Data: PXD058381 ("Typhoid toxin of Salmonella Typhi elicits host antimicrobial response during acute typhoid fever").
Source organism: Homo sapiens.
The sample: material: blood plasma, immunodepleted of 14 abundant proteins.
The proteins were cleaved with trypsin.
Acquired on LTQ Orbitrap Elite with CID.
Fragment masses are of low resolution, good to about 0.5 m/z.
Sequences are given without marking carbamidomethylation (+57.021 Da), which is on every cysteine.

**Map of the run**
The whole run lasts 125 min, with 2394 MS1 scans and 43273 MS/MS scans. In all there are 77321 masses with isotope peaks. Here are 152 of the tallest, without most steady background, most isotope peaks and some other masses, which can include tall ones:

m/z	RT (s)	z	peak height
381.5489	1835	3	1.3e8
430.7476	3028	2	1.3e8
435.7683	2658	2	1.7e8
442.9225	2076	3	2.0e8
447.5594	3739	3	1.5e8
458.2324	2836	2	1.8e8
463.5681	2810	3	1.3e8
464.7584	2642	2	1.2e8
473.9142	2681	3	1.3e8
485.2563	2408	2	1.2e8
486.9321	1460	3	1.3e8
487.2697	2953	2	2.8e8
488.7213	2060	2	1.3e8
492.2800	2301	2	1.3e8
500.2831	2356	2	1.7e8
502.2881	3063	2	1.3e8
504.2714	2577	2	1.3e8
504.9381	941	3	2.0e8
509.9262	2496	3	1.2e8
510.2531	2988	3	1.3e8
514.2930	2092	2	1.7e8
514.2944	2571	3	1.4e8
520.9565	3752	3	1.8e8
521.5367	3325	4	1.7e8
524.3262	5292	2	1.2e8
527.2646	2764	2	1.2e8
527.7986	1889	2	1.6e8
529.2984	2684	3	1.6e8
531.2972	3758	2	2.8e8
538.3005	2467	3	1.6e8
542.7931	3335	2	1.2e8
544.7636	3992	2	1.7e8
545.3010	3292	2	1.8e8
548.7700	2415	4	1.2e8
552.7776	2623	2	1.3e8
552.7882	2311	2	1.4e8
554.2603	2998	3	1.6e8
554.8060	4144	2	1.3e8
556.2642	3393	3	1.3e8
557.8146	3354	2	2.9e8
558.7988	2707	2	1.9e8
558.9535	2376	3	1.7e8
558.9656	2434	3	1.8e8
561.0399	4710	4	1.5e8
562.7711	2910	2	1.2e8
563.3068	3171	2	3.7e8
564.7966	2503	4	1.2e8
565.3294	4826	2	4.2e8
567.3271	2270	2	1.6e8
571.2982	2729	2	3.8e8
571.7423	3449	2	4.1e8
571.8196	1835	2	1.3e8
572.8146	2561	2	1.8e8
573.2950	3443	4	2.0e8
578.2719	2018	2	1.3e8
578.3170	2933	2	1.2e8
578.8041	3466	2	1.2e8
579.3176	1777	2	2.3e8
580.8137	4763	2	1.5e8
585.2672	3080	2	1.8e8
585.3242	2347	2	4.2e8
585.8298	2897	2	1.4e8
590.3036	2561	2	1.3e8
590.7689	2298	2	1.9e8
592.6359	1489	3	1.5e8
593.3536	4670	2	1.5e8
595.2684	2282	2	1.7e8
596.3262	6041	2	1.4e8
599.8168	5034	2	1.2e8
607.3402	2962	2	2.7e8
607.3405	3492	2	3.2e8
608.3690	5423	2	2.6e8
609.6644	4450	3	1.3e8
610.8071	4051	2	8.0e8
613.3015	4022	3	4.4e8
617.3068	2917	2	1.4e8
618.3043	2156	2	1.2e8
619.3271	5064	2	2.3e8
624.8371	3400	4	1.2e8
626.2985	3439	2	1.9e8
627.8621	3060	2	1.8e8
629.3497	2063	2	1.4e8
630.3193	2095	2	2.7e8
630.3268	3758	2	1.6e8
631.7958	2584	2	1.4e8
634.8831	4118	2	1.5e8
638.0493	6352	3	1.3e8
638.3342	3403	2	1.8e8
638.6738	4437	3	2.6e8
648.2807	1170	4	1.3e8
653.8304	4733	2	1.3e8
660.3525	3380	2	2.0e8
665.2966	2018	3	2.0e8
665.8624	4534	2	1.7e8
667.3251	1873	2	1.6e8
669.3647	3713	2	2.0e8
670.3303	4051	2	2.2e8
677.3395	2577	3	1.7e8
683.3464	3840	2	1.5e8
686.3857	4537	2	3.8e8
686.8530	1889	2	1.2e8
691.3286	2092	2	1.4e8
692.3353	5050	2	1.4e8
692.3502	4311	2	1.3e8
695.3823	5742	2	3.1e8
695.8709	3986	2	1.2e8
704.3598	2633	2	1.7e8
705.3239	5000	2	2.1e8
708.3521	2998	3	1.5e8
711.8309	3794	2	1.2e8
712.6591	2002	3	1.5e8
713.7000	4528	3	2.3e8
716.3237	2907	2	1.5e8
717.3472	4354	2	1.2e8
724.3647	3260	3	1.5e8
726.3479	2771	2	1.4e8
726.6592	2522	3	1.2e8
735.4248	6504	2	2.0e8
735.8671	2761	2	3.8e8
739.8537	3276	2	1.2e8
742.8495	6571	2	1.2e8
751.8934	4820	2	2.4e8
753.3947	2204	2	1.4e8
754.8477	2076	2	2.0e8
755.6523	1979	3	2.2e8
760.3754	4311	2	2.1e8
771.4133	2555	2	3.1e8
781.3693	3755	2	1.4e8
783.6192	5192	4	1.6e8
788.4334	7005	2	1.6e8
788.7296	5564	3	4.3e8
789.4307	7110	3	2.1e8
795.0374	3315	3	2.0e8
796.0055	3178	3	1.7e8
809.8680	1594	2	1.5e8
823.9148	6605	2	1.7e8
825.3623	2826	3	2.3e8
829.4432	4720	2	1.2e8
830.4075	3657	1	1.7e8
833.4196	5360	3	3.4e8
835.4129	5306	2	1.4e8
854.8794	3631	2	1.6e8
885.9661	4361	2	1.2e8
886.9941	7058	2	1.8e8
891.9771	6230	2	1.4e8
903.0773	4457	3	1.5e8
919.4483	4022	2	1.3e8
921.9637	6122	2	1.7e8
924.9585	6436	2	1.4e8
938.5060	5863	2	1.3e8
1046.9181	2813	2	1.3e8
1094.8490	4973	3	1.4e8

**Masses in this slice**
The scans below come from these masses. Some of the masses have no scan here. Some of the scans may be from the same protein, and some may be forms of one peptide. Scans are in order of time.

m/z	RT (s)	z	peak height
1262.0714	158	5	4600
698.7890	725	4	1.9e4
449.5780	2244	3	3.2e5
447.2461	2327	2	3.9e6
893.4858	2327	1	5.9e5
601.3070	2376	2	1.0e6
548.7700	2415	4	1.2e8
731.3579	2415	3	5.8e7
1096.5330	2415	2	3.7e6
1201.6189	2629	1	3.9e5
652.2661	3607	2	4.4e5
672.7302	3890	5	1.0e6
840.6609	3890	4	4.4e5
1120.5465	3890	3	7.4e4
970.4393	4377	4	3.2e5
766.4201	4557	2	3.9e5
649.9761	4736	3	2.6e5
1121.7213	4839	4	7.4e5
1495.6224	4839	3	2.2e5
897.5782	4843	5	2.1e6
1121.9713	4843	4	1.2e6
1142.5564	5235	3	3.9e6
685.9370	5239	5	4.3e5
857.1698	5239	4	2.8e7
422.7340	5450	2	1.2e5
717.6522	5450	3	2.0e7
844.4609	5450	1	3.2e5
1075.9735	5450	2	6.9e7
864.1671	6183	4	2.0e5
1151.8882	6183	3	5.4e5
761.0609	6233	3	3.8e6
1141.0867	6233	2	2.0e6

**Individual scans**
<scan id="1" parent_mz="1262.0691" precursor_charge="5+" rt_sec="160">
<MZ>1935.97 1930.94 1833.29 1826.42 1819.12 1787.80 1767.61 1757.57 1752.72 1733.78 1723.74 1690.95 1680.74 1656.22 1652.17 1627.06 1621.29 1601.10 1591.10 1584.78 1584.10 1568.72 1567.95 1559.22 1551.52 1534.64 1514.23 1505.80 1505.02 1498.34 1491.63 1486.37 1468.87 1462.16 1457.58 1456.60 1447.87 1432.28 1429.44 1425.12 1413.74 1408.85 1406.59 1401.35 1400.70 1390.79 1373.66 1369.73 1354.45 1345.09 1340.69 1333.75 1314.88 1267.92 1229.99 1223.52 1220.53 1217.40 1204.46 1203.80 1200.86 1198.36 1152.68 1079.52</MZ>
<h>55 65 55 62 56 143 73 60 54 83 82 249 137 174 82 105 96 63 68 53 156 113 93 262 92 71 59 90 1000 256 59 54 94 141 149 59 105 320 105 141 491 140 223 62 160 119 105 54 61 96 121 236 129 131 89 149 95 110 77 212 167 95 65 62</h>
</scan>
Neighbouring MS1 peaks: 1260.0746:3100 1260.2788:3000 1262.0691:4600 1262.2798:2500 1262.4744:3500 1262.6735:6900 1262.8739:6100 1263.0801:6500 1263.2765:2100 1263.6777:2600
Leading candidate: unassigned

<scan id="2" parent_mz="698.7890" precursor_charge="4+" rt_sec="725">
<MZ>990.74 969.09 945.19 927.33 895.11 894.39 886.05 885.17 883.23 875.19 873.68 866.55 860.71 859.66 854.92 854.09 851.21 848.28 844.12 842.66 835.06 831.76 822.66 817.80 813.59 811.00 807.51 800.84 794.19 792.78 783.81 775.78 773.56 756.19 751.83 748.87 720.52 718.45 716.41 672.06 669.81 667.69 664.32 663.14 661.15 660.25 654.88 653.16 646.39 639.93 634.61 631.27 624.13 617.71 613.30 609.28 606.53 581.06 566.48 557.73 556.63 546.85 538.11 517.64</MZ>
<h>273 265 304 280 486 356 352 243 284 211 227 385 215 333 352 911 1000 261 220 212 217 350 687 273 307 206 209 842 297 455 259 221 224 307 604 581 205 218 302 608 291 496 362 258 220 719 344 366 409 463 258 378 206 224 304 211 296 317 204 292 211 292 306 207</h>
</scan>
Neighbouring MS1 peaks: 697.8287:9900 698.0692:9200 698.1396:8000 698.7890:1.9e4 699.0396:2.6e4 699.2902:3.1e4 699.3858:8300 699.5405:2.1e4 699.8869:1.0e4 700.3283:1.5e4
Leading candidate: GHYESGSGQ[Deamidated]TSGFGQ[Deamidated]HESGSGQSSGYSK
Estimated confidence: 60%
Not ruled out: GHYESGSGQ[Deamidated]TSGFGQHESGSGQ[Deamidated]SSGYSK 15%; GHYESGSGQTSGFGQ[Deamidated]HESGSGQ[Deamidated]SSGYSK 5%
Peak identities (first sequence):
y7	756.19
y14++	720.52
y15++	748.87
y16++	822.66
y17++	851.21
y18++	894.39
y19++	945.19
b6	631.27
b7	718.45
b11++	546.85
b17++	875.19

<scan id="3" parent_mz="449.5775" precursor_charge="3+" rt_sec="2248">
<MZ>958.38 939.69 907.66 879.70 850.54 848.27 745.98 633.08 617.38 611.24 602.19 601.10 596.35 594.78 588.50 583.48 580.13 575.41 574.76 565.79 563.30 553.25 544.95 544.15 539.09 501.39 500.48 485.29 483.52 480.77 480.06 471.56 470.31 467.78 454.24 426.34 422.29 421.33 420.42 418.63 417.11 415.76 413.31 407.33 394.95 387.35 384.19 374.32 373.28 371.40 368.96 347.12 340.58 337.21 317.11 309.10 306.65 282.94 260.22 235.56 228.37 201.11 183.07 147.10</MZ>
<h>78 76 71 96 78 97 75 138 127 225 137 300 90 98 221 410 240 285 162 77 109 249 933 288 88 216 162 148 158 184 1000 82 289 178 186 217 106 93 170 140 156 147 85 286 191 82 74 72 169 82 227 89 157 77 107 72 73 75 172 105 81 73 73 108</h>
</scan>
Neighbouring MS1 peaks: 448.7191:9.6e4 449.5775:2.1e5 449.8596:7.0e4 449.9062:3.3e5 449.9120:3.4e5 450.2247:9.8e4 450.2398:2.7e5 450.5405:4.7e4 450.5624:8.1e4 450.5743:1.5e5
Leading candidate: EESK[Formyl]ISQKEIK
Estimated confidence: 35%
Not ruled out: EESKIS[Formyl]QKEIK 20%; EESKISQK[Formyl]EIK 15%; EES[Formyl]KISQKEIK 10%
Peak identities (first sequence):
y1	147.10
y2	260.22
y8++	501.39
y9++	544.95
b7++	415.76
b8	958.38
b8++	480.06

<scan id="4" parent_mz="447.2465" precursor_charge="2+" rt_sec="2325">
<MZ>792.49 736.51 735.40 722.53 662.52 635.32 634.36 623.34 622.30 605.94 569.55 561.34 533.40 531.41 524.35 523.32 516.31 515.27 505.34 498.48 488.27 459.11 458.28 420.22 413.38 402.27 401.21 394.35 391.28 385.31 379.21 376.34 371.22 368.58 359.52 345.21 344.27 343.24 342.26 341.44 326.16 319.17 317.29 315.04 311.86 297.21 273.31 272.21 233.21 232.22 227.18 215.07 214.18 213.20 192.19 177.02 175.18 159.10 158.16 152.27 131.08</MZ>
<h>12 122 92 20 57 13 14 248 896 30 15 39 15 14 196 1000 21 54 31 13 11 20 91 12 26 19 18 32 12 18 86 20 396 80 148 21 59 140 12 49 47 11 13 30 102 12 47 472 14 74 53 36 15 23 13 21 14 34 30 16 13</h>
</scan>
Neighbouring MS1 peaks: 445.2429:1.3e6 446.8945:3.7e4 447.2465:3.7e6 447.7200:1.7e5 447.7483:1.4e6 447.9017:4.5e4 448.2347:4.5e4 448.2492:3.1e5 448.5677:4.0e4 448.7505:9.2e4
Leading candidate: TGIVSGFGR
Estimated confidence: 99%
Peak identities:
y2	232.22
y3	379.21
y5	523.32
y6	622.30
y6++	311.86
y7	735.40
b2	159.10
b3	272.21
b4	371.22
b5	458.28
b6	515.27
y1-NH3	158.16
y2-NH3	215.07
y5-H2O	505.34
y7-H2O++	359.52
a4	343.24
b5 iso1	459.11
b6 iso1	516.31
y5 iso1	524.35
y6 iso1	623.34

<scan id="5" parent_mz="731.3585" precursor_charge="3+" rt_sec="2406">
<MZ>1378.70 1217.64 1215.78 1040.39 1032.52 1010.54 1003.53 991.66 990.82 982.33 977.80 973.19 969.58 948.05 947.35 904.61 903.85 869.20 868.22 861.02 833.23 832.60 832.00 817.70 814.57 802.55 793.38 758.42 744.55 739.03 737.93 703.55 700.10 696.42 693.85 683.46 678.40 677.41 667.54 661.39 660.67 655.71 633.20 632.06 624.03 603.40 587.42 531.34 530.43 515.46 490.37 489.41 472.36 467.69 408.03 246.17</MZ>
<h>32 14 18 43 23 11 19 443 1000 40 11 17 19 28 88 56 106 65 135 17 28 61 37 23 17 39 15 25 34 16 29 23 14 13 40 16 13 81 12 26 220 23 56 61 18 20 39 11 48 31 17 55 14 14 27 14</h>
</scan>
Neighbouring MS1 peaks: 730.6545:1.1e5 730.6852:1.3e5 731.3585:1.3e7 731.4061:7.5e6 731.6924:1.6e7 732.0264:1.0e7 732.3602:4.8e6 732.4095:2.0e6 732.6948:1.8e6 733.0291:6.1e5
Leading candidate: IVSSAMEPDREYHFGQAVR
Estimated confidence: 99%
Peak identities:
y5	530.43
y6	677.41
y8++	489.41
y12++	737.93
y13++	802.55
y14++	868.22
y15++	903.85
y16++	947.35
y17++	990.82
y17+++	660.67
y18++	1040.39
y18+++	693.85
b12	1378.70
b13++	758.42
b14++	832.00
y5 iso1	531.34
y6 iso1	678.40

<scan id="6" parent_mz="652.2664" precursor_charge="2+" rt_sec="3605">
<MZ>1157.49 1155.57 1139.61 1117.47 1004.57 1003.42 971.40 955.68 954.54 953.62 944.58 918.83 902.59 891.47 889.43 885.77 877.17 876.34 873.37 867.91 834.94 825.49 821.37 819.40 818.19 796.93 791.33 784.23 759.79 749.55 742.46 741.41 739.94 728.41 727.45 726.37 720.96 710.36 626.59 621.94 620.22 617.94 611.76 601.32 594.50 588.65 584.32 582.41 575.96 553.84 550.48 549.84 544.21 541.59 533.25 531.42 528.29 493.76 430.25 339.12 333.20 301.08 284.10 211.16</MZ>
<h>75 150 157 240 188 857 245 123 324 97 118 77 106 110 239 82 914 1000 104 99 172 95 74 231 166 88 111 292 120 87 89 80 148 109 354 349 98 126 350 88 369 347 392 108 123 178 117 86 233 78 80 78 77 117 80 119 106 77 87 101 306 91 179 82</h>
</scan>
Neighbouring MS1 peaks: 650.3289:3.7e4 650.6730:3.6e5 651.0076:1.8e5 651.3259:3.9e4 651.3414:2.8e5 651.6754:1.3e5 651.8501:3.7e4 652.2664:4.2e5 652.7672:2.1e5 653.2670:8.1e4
Leading candidate: WNNYM[Oxidation]MDWK
Estimated confidence: 60%
Not ruled out: WNNYMM[Oxidation]DWK 40%
Peak identities (first sequence):
y2	333.20
y5	726.37
y6	889.43
y7	1003.42
y8	1117.47
b2	301.08
b7	971.40
b8	1157.49
y3-H2O	430.25
b2-NH3	284.10
y7 iso1	1004.57

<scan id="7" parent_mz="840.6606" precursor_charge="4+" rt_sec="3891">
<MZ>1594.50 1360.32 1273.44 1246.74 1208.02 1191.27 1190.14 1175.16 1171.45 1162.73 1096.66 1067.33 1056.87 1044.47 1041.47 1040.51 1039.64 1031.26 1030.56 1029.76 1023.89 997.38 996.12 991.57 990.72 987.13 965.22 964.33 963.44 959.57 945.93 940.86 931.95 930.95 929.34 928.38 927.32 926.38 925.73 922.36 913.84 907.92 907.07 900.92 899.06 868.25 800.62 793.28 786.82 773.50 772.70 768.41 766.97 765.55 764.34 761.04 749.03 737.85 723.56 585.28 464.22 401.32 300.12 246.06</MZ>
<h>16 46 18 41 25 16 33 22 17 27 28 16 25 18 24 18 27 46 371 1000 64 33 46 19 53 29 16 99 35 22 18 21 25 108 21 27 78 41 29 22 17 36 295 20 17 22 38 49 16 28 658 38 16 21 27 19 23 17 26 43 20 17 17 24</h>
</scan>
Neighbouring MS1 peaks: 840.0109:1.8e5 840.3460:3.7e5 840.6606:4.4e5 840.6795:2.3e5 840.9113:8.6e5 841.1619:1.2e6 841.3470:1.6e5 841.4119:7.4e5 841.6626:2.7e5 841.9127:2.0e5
Leading candidate: CLPVTAPEN[Deamidated]GKIVSSAMEPDREYHFGQAVR
Estimated confidence: 95%
Peak identities:
y17++	990.72
y19++	1096.66
y22++	1246.74
y24+++	907.07
y25+++	930.95
y26+++	964.33
y27+++	997.38
y8-H2O	959.57
a2	246.06
y28+++ or b28+++	1029.76

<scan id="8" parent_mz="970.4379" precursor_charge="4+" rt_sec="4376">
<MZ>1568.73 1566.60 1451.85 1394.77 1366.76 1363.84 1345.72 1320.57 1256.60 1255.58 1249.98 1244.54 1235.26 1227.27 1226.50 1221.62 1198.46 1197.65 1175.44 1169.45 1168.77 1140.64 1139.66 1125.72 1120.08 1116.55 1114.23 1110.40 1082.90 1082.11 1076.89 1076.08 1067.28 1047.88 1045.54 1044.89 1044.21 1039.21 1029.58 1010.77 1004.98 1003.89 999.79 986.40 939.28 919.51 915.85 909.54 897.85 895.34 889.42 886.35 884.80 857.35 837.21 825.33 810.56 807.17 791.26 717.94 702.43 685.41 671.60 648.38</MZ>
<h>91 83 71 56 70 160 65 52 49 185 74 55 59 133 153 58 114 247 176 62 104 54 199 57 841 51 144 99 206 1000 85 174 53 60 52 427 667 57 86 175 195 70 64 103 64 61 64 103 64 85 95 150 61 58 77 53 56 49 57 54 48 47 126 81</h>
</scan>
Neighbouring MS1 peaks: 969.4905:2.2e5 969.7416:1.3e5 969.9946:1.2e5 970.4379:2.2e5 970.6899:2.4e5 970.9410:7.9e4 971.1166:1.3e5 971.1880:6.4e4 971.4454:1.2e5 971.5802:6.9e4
Leading candidate: LSSSFIITQNMFCAGYDTKQEDACQGDSGGPHVTR as its M+1 isotope
Estimated confidence: 85%
Peak identities:
y8	810.56
y11	1110.40
y13++	671.60
y16++	857.35
y19++	1029.58
y21++	1139.66
y22++	1175.44
y24+++	886.35
y27+++	1010.77
y28+++	1044.21
y29+++	1082.11
y32+++	1197.65
y15-NH3	1568.73
y6-H2O or y18+++	648.38
y31+++ or b32+++	1168.77

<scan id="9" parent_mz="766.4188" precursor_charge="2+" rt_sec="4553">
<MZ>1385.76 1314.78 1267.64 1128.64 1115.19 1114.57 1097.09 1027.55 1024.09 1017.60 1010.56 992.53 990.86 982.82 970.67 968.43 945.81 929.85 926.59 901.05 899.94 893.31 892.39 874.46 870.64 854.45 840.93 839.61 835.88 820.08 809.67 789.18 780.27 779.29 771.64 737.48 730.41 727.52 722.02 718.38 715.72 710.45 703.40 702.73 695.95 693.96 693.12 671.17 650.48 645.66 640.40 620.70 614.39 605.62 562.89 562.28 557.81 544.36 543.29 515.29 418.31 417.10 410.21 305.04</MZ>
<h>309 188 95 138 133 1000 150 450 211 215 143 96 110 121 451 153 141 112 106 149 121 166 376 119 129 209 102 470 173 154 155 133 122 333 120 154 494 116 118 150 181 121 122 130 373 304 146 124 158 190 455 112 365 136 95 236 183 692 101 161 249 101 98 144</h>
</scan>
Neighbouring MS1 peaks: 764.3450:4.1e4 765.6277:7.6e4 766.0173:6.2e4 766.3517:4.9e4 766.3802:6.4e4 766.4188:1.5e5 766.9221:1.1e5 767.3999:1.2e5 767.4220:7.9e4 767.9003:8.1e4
Leading candidate: [Formyl]-IYISGMAPRPSLAK
Estimated confidence: 85%
Peak identities:
y5	515.29
y8	839.61
y9	970.67
y10	1027.55
y12++	614.39
y13++	695.95
b2	305.04
b5	562.28
b9	1017.60
b12	1314.78
b13	1385.76
y10-NH3	1010.56
b5-H2O	544.36
y4 or b3	418.31
y11++ or b10++	557.81
y11 or b10	1114.57

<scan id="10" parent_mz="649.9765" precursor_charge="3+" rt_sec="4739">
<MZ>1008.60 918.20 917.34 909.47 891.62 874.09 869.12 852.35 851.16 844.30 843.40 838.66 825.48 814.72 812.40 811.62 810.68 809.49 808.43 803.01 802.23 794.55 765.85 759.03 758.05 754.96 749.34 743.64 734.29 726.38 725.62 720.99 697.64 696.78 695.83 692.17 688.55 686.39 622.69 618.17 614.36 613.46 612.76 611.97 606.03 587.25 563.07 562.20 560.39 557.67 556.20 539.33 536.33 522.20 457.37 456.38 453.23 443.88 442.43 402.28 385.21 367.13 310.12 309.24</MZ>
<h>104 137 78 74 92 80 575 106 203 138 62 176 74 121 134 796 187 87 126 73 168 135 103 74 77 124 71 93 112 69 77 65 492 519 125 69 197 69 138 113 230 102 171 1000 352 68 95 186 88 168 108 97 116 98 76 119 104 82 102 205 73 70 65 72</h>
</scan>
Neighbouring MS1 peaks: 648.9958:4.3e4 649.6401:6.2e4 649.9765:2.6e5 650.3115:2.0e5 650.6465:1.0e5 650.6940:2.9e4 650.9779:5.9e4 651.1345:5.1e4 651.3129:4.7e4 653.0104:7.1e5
Leading candidate: none found

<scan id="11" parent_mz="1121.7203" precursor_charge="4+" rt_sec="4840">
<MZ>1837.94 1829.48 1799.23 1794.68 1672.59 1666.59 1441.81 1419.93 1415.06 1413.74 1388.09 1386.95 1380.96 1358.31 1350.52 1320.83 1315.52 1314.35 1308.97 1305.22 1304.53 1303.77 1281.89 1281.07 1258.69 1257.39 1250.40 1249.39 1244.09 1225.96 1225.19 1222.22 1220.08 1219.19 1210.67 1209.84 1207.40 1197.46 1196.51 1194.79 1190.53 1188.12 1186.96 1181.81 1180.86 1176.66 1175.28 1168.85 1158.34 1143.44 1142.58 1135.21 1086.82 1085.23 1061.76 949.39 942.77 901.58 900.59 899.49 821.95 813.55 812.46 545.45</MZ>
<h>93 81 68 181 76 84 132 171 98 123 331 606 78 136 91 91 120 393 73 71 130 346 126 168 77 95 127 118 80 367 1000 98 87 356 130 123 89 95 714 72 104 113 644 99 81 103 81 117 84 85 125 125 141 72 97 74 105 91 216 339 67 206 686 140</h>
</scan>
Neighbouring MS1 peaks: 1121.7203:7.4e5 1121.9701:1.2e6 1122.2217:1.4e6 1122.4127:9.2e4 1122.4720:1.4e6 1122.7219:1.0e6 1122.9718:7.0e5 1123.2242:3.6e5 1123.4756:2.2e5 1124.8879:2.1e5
Leading candidate: YYSYYCDEHFETPSGSYWDHIHCTQDGWSPAVPCLR
Estimated confidence: 90%
Peak identities:
y4	545.45
y7	812.46
y8	899.49
y10	1142.58
y16++	949.39
y24++	1413.74
y34+++	1386.95
b22++	1419.93
b29+++	1225.19
b31+++	1281.07
b32+++	1314.35
b30+++ or y11	1257.39
y7 iso1	813.55
y8 iso1	900.59
y10 iso1	1143.44

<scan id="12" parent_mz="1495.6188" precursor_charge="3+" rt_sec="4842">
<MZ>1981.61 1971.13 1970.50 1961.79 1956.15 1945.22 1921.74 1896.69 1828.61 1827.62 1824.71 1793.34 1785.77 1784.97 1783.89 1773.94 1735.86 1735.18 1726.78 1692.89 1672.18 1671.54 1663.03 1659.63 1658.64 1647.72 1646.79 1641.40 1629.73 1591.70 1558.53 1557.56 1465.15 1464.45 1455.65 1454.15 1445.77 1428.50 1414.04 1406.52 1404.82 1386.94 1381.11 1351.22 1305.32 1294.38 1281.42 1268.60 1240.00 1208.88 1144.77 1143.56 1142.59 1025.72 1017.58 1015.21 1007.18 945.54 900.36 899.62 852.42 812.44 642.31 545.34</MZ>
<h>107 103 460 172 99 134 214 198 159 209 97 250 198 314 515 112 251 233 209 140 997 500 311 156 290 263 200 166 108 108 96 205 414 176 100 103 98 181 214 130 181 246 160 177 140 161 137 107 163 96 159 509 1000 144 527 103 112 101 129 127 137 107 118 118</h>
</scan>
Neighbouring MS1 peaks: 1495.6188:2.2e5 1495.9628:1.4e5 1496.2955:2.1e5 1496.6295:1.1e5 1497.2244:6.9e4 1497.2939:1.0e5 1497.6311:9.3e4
Against scan 11, the neutral mass is about 0.98 Da heavier. The peaks in common include scan 11's y4, y7, y8, y10, y24++ and y34+++.
Leading candidate: YYSYYCDEHFETPSGSYWDHIHCTQ[Deamidated]DGWSPAVPCLR
Estimated confidence: 55%
Not ruled out: YYSYYCDEHFETPSGSYWDHIHCTQDGWSPAVPCLR as its M+1 isotope 5%
Peak identities (first sequence):
y4	545.34
y7	812.44
y8	899.62
y10	1142.59
y14	1647.72
y24++	1414.04
y28++	1671.54
y29++	1735.86
y30++	1793.34
y34+++	1386.94
b6	900.36
b9	1281.42
b10	1428.50
b11	1557.56
b12	1658.64
b21++	1351.22
b26++	1672.18
b31++	1921.74
b32++	1970.50
y14-H2O	1629.73
y25-H2O++	1455.65
y29-H2O++	1726.78
b14-H2O	1824.71
b32-H2O++	1961.79
y10 iso1	1143.56
b11 iso1	1558.53
b12 iso1	1659.63

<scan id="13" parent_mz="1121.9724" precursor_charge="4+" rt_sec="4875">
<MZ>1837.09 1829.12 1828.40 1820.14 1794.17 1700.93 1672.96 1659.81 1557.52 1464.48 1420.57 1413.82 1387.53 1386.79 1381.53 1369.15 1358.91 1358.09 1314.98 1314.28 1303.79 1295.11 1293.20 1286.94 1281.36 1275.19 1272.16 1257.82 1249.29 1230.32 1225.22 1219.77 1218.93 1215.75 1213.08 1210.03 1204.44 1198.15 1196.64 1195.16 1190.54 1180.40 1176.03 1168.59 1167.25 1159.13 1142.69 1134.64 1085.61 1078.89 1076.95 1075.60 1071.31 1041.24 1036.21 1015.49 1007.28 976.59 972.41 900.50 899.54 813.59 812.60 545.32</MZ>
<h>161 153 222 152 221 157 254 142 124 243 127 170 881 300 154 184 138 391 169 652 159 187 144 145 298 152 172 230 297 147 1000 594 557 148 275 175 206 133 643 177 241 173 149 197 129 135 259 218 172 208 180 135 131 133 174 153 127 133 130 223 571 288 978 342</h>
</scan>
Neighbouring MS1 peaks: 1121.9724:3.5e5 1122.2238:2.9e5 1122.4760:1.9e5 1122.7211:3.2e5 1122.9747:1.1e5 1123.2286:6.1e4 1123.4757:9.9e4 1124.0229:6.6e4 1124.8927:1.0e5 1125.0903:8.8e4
Leading candidate: YYSYYCDEHFETPSGSYWDHIHCTQDGWSPAVPCLR as its M+1 isotope
Estimated confidence: 85%
Peak identities:
y4	545.32
y7	812.60
y8	899.54
y9	1085.61
y10	1142.69
y11	1257.82
y21++	1293.20
y24++	1413.82
y25++	1464.48
y34+++	1386.79
b7	1015.49
b11	1557.52
b29++	1837.09
b29+++	1225.22
b32+++	1314.28
y7 iso1	813.59

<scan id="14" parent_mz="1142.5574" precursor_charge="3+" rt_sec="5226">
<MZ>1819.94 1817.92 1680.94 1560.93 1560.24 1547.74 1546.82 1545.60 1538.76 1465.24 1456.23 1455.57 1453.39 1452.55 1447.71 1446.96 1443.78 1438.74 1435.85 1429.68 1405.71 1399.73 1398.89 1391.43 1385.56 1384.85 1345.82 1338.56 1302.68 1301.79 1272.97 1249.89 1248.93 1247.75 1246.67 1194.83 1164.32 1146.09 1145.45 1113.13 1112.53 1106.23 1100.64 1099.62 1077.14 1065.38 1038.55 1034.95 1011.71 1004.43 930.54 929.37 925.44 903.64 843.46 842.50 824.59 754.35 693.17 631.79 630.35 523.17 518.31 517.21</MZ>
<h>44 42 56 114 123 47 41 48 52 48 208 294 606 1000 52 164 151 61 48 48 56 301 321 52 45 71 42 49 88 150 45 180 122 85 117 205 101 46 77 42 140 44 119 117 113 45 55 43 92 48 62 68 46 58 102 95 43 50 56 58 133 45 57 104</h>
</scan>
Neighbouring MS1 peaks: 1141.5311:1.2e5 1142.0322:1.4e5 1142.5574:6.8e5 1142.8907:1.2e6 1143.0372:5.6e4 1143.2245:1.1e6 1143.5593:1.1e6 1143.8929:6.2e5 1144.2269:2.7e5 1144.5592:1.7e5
Leading candidate: FSCKPGFTIVGPNSVQCYHFGLSPDLPICK
Estimated confidence: 99%
Peak identities:
y4	517.21
y5	630.35
y7	842.50
y8	929.37
y10	1099.62
y11	1246.67
y21++	1194.83
y23++	1301.79
y26++	1452.55
b4	523.17
b8	925.44
b9	1038.55
b13	1405.71
b20++	1164.32
b22++	1248.93
b25++	1398.89
b26++	1455.57
b28++	1560.24
y15-NH3	1817.92
y11 iso1	1247.75

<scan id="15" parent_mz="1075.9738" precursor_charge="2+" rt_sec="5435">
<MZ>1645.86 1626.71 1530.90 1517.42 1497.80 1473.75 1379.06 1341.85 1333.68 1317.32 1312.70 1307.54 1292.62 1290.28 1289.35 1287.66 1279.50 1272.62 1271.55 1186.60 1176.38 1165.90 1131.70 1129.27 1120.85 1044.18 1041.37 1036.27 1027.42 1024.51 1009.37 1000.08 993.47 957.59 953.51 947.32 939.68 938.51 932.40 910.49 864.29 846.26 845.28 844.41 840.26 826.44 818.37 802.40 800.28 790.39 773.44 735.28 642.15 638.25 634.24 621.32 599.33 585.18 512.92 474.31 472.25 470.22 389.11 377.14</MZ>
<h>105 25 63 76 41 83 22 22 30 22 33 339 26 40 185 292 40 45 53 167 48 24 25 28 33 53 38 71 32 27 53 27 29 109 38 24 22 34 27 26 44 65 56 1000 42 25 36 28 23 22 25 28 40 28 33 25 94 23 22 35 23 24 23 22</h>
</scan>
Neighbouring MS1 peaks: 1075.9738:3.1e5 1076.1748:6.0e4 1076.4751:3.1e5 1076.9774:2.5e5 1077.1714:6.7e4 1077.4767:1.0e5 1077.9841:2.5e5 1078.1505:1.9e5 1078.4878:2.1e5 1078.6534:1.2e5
Leading candidate: ECDTDGWTNDIPICEVVK
Estimated confidence: 99%
Peak identities:
y4	474.31
y5	634.24
y7	844.41
y8	957.59
y10	1186.60
y11	1287.66
y12	1473.75
y13	1530.90
y14	1645.86
b5	621.32
b7	864.29
b11	1307.54
y7-H2O	826.44
b7-H2O	846.26
b8-H2O	947.32
b10-H2O	1176.38
b11-H2O	1289.35
a3	377.14
a11	1279.50
y7 iso1	845.28
b11-H2O iso1	1290.28

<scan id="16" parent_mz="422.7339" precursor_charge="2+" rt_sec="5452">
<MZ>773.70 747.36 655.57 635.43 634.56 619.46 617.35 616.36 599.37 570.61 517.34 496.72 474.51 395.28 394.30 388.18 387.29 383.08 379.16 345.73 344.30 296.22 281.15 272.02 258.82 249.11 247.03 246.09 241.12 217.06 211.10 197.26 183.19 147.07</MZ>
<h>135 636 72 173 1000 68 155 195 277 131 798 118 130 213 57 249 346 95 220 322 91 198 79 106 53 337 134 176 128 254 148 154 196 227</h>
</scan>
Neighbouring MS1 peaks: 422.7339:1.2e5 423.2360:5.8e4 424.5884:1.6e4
Leading candidate: PICEVVK
Estimated confidence: 99%
Peak identities:
y1	147.07
y2	246.09
y4	474.51
y5	634.56
y6	747.36
b2	211.10
b5	599.37
y5-H2O	616.36
a2	183.19
y5 iso1	635.43

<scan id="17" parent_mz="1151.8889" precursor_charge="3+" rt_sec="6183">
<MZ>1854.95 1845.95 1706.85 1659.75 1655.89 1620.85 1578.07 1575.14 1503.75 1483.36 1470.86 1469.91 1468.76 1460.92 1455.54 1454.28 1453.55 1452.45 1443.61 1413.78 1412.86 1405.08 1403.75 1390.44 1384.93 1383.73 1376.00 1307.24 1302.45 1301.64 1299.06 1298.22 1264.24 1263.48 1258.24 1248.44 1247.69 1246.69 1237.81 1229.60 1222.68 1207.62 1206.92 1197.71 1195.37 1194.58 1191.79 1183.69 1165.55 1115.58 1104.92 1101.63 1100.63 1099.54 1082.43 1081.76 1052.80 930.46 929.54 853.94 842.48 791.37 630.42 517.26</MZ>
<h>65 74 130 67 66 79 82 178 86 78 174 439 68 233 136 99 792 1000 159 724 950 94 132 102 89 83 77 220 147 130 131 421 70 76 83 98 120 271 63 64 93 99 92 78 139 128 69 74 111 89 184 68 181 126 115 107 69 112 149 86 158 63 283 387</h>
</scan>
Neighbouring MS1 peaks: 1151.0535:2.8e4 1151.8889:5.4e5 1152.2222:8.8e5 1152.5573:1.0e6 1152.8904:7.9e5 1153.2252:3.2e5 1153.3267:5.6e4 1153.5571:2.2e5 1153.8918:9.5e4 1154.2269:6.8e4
Compared with scan 14, this peptide measures about 27.99 Da heavier. The peaks in common include that scan's y4, y5, y7, y8, y10, y11 and y26++. Moved by the same mass, divided by the ion's charge: scan 14's b25++ to 1412.86.
Leading candidate: [Formyl]-FSCKPGFTIVGPNSVQCYHFGLSPDLPICK
Estimated confidence: 80%
Not ruled out: FS[Formyl]CKPGFTIVGPNSVQCYHFGLSPDLPICK 10%
Peak identities (first sequence):
y4	517.26
y5	630.42
y7	842.48
y8	929.54
y10	1099.54
y11	1246.69
y12	1383.73
y14	1706.85
y14++	853.94
y26++	1452.45
b10	1165.55
b11	1222.68
b19++	1104.92
b21++	1206.92
b22++	1263.48
b25++	1412.86
y11-NH3	1229.60
b14-NH3	1503.75
b21-H2O++	1197.71
y21++ or a11	1194.58
y23++ or b12-H2O	1301.64
y25++ or b25-H2O++	1403.75
y8 iso1	930.46
y11 iso1	1247.69
y12 iso1	1384.93

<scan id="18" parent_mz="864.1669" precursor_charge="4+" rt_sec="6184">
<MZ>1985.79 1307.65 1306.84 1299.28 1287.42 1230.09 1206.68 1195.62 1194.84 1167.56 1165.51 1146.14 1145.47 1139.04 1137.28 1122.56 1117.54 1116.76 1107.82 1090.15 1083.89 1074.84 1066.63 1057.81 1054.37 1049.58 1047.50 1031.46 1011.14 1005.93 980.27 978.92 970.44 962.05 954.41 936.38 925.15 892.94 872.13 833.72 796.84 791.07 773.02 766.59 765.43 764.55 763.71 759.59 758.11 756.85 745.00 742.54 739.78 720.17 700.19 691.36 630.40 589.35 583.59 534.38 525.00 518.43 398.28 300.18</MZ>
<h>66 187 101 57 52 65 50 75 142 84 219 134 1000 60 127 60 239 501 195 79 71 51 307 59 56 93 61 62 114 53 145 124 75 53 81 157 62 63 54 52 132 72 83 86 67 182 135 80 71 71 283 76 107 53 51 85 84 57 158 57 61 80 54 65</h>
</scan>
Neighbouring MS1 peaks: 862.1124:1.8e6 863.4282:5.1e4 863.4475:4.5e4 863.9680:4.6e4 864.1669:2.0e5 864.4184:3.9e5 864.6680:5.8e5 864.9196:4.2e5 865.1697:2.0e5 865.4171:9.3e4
Leading candidate: [Formyl]-FSCKPGFTIVGPNSVQCYHFGLSPDLPICK
Estimated confidence: 20%
Not ruled out: FSCK[Formyl]PGFTIVGPNSVQCYHFGLSPDLPICK 5%
Peak identities (first sequence):
y5	630.40
y17++	1011.14
y19++	1116.76
y20++	1145.47
y20+++	763.71
y21++	1194.84
y21+++	796.84
b9	1066.63
b10	1165.51
b10++	583.59
b17++	954.41
b21++	1206.68
b23++	1306.84
y19+++ or y6	745.00
b8-NH3 or y25+++	936.38
y19-H2O++ or y19-NH3++	1107.82

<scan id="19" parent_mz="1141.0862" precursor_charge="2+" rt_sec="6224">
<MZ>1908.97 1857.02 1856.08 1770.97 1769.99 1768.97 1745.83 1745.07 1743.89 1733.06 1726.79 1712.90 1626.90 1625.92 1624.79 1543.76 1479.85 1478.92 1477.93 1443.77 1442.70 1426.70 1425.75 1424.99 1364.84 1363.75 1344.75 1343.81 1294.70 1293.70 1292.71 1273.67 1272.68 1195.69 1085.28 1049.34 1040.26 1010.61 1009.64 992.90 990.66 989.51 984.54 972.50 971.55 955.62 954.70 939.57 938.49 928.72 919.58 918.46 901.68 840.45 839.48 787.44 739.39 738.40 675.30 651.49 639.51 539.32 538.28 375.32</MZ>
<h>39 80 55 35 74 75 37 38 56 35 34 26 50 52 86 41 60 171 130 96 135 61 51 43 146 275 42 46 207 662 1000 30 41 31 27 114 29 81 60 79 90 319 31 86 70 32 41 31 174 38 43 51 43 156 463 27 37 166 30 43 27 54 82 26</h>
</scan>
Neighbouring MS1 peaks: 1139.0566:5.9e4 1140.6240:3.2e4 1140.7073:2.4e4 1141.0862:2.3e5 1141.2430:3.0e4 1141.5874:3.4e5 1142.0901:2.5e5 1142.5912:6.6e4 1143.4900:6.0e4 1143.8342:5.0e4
Leading candidate: AILQSGSFNAPWAVTSLYEAR
Estimated confidence: 99%
Peak identities:
y3	375.32
y4	538.28
y5	651.49
y6	738.40
y7	839.48
y8	938.49
y9	1009.64
y10	1195.69
y11	1292.71
y12	1363.75
y13	1477.93
y14	1624.79
y16	1768.97
y17++	928.72
y19++	1049.34
b9	918.46
b10	989.51
b12	1272.68
b13	1343.81
b14	1442.70
b15	1543.76
b17	1743.89
b7-H2O	639.51
b8-NH3	787.44
b10-H2O	971.55
b10-NH3	972.50
b14-NH3	1425.75
y7 iso1	840.45
y8 iso1	939.57
b10 iso1	990.66
b12 iso1	1273.67
y11 iso1	1293.70
b13 iso1	1344.75
y12 iso1	1364.84
b14 iso1	1443.77
y14 iso1	1625.92
b17 iso1	1745.07
y16 iso1	1769.99

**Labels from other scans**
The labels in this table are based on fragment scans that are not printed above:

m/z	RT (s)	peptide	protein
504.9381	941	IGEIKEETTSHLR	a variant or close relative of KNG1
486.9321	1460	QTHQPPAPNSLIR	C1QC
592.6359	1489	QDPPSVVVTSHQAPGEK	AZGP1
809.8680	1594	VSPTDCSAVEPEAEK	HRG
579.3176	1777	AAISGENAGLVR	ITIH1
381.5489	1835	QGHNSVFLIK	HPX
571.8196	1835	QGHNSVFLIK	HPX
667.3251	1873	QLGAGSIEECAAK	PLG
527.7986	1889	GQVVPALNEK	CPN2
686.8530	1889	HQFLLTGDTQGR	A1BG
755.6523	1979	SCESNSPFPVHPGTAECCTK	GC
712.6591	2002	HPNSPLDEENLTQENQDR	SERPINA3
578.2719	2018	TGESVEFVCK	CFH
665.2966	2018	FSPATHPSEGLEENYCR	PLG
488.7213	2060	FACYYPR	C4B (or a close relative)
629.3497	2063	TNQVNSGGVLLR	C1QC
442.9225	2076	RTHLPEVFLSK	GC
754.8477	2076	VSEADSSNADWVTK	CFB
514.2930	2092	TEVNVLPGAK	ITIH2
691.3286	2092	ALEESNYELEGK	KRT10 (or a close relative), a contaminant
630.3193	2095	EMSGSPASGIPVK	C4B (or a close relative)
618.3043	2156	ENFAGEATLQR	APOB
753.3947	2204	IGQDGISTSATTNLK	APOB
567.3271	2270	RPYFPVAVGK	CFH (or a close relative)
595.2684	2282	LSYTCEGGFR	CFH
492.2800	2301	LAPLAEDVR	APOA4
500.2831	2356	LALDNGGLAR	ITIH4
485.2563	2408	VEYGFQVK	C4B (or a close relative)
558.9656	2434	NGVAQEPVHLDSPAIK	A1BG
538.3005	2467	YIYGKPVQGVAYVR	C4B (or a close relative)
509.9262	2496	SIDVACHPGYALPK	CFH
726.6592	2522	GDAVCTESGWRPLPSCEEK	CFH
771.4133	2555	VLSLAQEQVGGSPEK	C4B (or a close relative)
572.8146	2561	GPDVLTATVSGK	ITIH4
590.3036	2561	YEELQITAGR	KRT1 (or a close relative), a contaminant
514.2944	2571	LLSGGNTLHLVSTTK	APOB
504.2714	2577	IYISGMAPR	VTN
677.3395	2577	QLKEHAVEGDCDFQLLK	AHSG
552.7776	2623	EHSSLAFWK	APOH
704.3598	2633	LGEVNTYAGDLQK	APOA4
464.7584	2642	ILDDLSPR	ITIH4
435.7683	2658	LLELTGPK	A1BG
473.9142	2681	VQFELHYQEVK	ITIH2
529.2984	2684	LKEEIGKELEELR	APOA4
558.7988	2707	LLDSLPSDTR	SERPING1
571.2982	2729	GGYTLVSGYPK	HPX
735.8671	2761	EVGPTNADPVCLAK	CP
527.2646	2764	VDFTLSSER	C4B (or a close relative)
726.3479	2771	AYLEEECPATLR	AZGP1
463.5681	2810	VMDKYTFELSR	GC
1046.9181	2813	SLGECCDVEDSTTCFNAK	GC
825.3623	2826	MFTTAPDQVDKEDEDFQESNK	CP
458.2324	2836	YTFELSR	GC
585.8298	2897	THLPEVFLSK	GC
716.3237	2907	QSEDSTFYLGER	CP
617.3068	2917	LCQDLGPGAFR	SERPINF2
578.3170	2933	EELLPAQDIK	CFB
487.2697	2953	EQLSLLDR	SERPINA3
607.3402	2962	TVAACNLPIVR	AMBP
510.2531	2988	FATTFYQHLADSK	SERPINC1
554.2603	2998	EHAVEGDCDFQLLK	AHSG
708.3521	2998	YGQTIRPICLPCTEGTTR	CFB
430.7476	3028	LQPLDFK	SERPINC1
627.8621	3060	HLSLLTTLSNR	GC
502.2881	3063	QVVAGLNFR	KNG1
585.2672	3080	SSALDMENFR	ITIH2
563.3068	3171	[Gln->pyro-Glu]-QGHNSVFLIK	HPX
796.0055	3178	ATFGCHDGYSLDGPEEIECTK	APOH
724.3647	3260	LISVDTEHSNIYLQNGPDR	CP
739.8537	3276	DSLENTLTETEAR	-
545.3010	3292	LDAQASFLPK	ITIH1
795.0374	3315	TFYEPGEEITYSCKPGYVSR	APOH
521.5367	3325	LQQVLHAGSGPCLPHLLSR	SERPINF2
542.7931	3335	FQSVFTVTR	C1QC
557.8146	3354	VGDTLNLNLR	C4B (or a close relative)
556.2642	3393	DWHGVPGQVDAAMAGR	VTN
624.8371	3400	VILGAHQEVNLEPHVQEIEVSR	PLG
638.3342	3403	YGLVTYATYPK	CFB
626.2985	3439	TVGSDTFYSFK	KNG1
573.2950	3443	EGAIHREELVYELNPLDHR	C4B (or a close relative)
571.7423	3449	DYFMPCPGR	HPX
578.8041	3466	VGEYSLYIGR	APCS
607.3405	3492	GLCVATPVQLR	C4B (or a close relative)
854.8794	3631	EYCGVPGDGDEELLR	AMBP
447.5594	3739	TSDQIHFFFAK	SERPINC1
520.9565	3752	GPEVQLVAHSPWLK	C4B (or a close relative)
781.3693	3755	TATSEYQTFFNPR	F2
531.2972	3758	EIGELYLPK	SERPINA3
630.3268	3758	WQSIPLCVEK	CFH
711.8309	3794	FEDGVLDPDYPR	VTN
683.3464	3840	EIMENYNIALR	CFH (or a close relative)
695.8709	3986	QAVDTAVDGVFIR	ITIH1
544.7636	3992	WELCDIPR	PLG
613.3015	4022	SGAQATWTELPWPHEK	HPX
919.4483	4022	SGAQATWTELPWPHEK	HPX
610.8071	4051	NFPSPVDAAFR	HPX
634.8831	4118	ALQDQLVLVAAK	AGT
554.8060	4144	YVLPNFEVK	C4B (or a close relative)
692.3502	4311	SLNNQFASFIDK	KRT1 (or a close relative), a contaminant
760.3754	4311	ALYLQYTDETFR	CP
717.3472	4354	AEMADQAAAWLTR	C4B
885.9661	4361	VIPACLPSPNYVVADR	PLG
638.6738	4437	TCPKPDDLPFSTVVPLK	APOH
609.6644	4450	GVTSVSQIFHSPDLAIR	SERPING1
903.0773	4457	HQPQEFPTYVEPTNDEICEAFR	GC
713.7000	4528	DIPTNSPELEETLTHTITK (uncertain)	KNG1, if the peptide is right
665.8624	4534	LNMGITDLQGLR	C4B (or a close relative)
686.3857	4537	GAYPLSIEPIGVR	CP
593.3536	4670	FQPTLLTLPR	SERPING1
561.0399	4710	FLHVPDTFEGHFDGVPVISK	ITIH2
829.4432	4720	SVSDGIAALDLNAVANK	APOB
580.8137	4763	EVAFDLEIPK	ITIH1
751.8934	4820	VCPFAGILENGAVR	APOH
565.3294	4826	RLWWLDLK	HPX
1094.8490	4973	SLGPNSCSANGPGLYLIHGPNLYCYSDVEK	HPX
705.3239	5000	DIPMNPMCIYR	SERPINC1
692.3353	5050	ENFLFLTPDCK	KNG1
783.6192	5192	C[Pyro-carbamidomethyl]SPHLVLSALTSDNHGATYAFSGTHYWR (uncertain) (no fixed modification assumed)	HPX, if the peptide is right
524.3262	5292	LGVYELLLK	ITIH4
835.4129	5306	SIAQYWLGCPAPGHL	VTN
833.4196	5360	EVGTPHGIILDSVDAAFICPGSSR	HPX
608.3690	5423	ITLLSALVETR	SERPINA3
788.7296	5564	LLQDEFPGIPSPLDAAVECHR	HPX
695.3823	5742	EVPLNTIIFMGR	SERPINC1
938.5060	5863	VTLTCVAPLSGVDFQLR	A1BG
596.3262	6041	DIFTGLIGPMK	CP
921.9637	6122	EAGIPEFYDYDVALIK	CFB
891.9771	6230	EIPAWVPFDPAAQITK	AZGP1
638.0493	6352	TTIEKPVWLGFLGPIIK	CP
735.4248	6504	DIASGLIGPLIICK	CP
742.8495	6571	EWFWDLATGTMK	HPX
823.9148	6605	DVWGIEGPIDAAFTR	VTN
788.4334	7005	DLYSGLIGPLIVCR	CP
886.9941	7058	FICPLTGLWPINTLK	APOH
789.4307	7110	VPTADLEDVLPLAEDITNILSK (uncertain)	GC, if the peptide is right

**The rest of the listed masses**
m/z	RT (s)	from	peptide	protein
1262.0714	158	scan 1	not assigned	-
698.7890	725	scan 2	GHYESGSGQ[Deamidated]TSGFGQ[Deamidated]HESGSGQSSGYSK (site uncertain)	HRNR, a contaminant
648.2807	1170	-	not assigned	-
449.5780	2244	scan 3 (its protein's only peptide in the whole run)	EESK[Formyl]ISQKEIK (site uncertain)	TTN (or a close relative) (rests on one peptide)
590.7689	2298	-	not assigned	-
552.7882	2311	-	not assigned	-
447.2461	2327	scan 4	TGIVSGFGR	F10
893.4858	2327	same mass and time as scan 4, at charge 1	TGIVSGFGR	F10
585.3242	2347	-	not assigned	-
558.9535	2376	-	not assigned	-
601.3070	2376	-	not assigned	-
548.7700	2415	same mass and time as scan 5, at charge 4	IVSSAMEPDREYHFGQAVR	CFH
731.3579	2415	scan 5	IVSSAMEPDREYHFGQAVR	CFH
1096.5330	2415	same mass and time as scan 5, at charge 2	IVSSAMEPDREYHFGQAVR	CFH
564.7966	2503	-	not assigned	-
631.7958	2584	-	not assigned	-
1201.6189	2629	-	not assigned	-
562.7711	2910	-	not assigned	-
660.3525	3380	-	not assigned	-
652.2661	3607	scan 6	WNNYM[Oxidation]MDWK (site uncertain)	BCHE
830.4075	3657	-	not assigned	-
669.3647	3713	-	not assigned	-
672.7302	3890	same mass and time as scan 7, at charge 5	CLPVTAPEN[Deamidated]GKIVSSAMEPDREYHFGQAVR	CFH
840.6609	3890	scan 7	CLPVTAPEN[Deamidated]GKIVSSAMEPDREYHFGQAVR	CFH
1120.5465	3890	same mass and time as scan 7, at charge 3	CLPVTAPEN[Deamidated]GKIVSSAMEPDREYHFGQAVR	CFH
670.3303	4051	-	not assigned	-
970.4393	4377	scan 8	LSSSFIITQNMFCAGYDTKQEDACQGDSGGPHVTR as its M+1 isotope	F10
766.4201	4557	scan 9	[Formyl]-IYISGMAPRPSLAK	VTN
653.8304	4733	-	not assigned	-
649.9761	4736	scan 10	not assigned	-
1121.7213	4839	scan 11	YYSYYCDEHFETPSGSYWDHIHCTQDGWSPAVPCLR	CFH
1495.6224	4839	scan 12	YYSYYCDEHFETPSGSYWDHIHCTQ[Deamidated]DGWSPAVPCLR (uncertain)	CFH, if the peptide is right
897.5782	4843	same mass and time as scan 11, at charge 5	YYSYYCDEHFETPSGSYWDHIHCTQDGWSPAVPCLR	CFH
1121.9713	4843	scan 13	YYSYYCDEHFETPSGSYWDHIHCTQDGWSPAVPCLR as its M+1 isotope	CFH
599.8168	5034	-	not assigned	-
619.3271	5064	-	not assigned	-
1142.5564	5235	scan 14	FSCKPGFTIVGPNSVQCYHFGLSPDLPICK	CFH
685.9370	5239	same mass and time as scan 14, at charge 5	FSCKPGFTIVGPNSVQCYHFGLSPDLPICK	CFH
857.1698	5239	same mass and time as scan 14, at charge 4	FSCKPGFTIVGPNSVQCYHFGLSPDLPICK	CFH
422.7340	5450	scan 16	PICEVVK	CFH
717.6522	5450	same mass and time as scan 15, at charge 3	ECDTDGWTNDIPICEVVK	CFH
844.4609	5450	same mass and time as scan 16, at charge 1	PICEVVK	CFH
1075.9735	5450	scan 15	ECDTDGWTNDIPICEVVK	CFH
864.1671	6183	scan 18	[Formyl]-FSCKPGFTIVGPNSVQCYHFGLSPDLPICK (only a guess)	CFH, if the peptide is right
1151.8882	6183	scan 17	[Formyl]-FSCKPGFTIVGPNSVQCYHFGLSPDLPICK (site uncertain)	CFH
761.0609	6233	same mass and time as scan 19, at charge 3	AILQSGSFNAPWAVTSLYEAR	BCHE
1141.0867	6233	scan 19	AILQSGSFNAPWAVTSLYEAR	BCHE
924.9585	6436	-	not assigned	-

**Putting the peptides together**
- Scans 4 and 8: 2 peptides of Coagulation factor X (F10, P00742). These scans cover residues 358-366 and 392-426 of its 488 residues.
- Scans 5, 7, 11, 13, 14, 15, 16 and 17: 6 peptides of Complement factor H (CFH, P08603). These scans cover residues 128-175, 352-387 and 595-624 of its 1231 residues. Scans 12 and 18 may belong here too.
- Scans 6 and 19: 2 peptides of Cholinesterase (BCHE, P06276). These scans cover residues 248-268 and 578-586 of its 602 residues.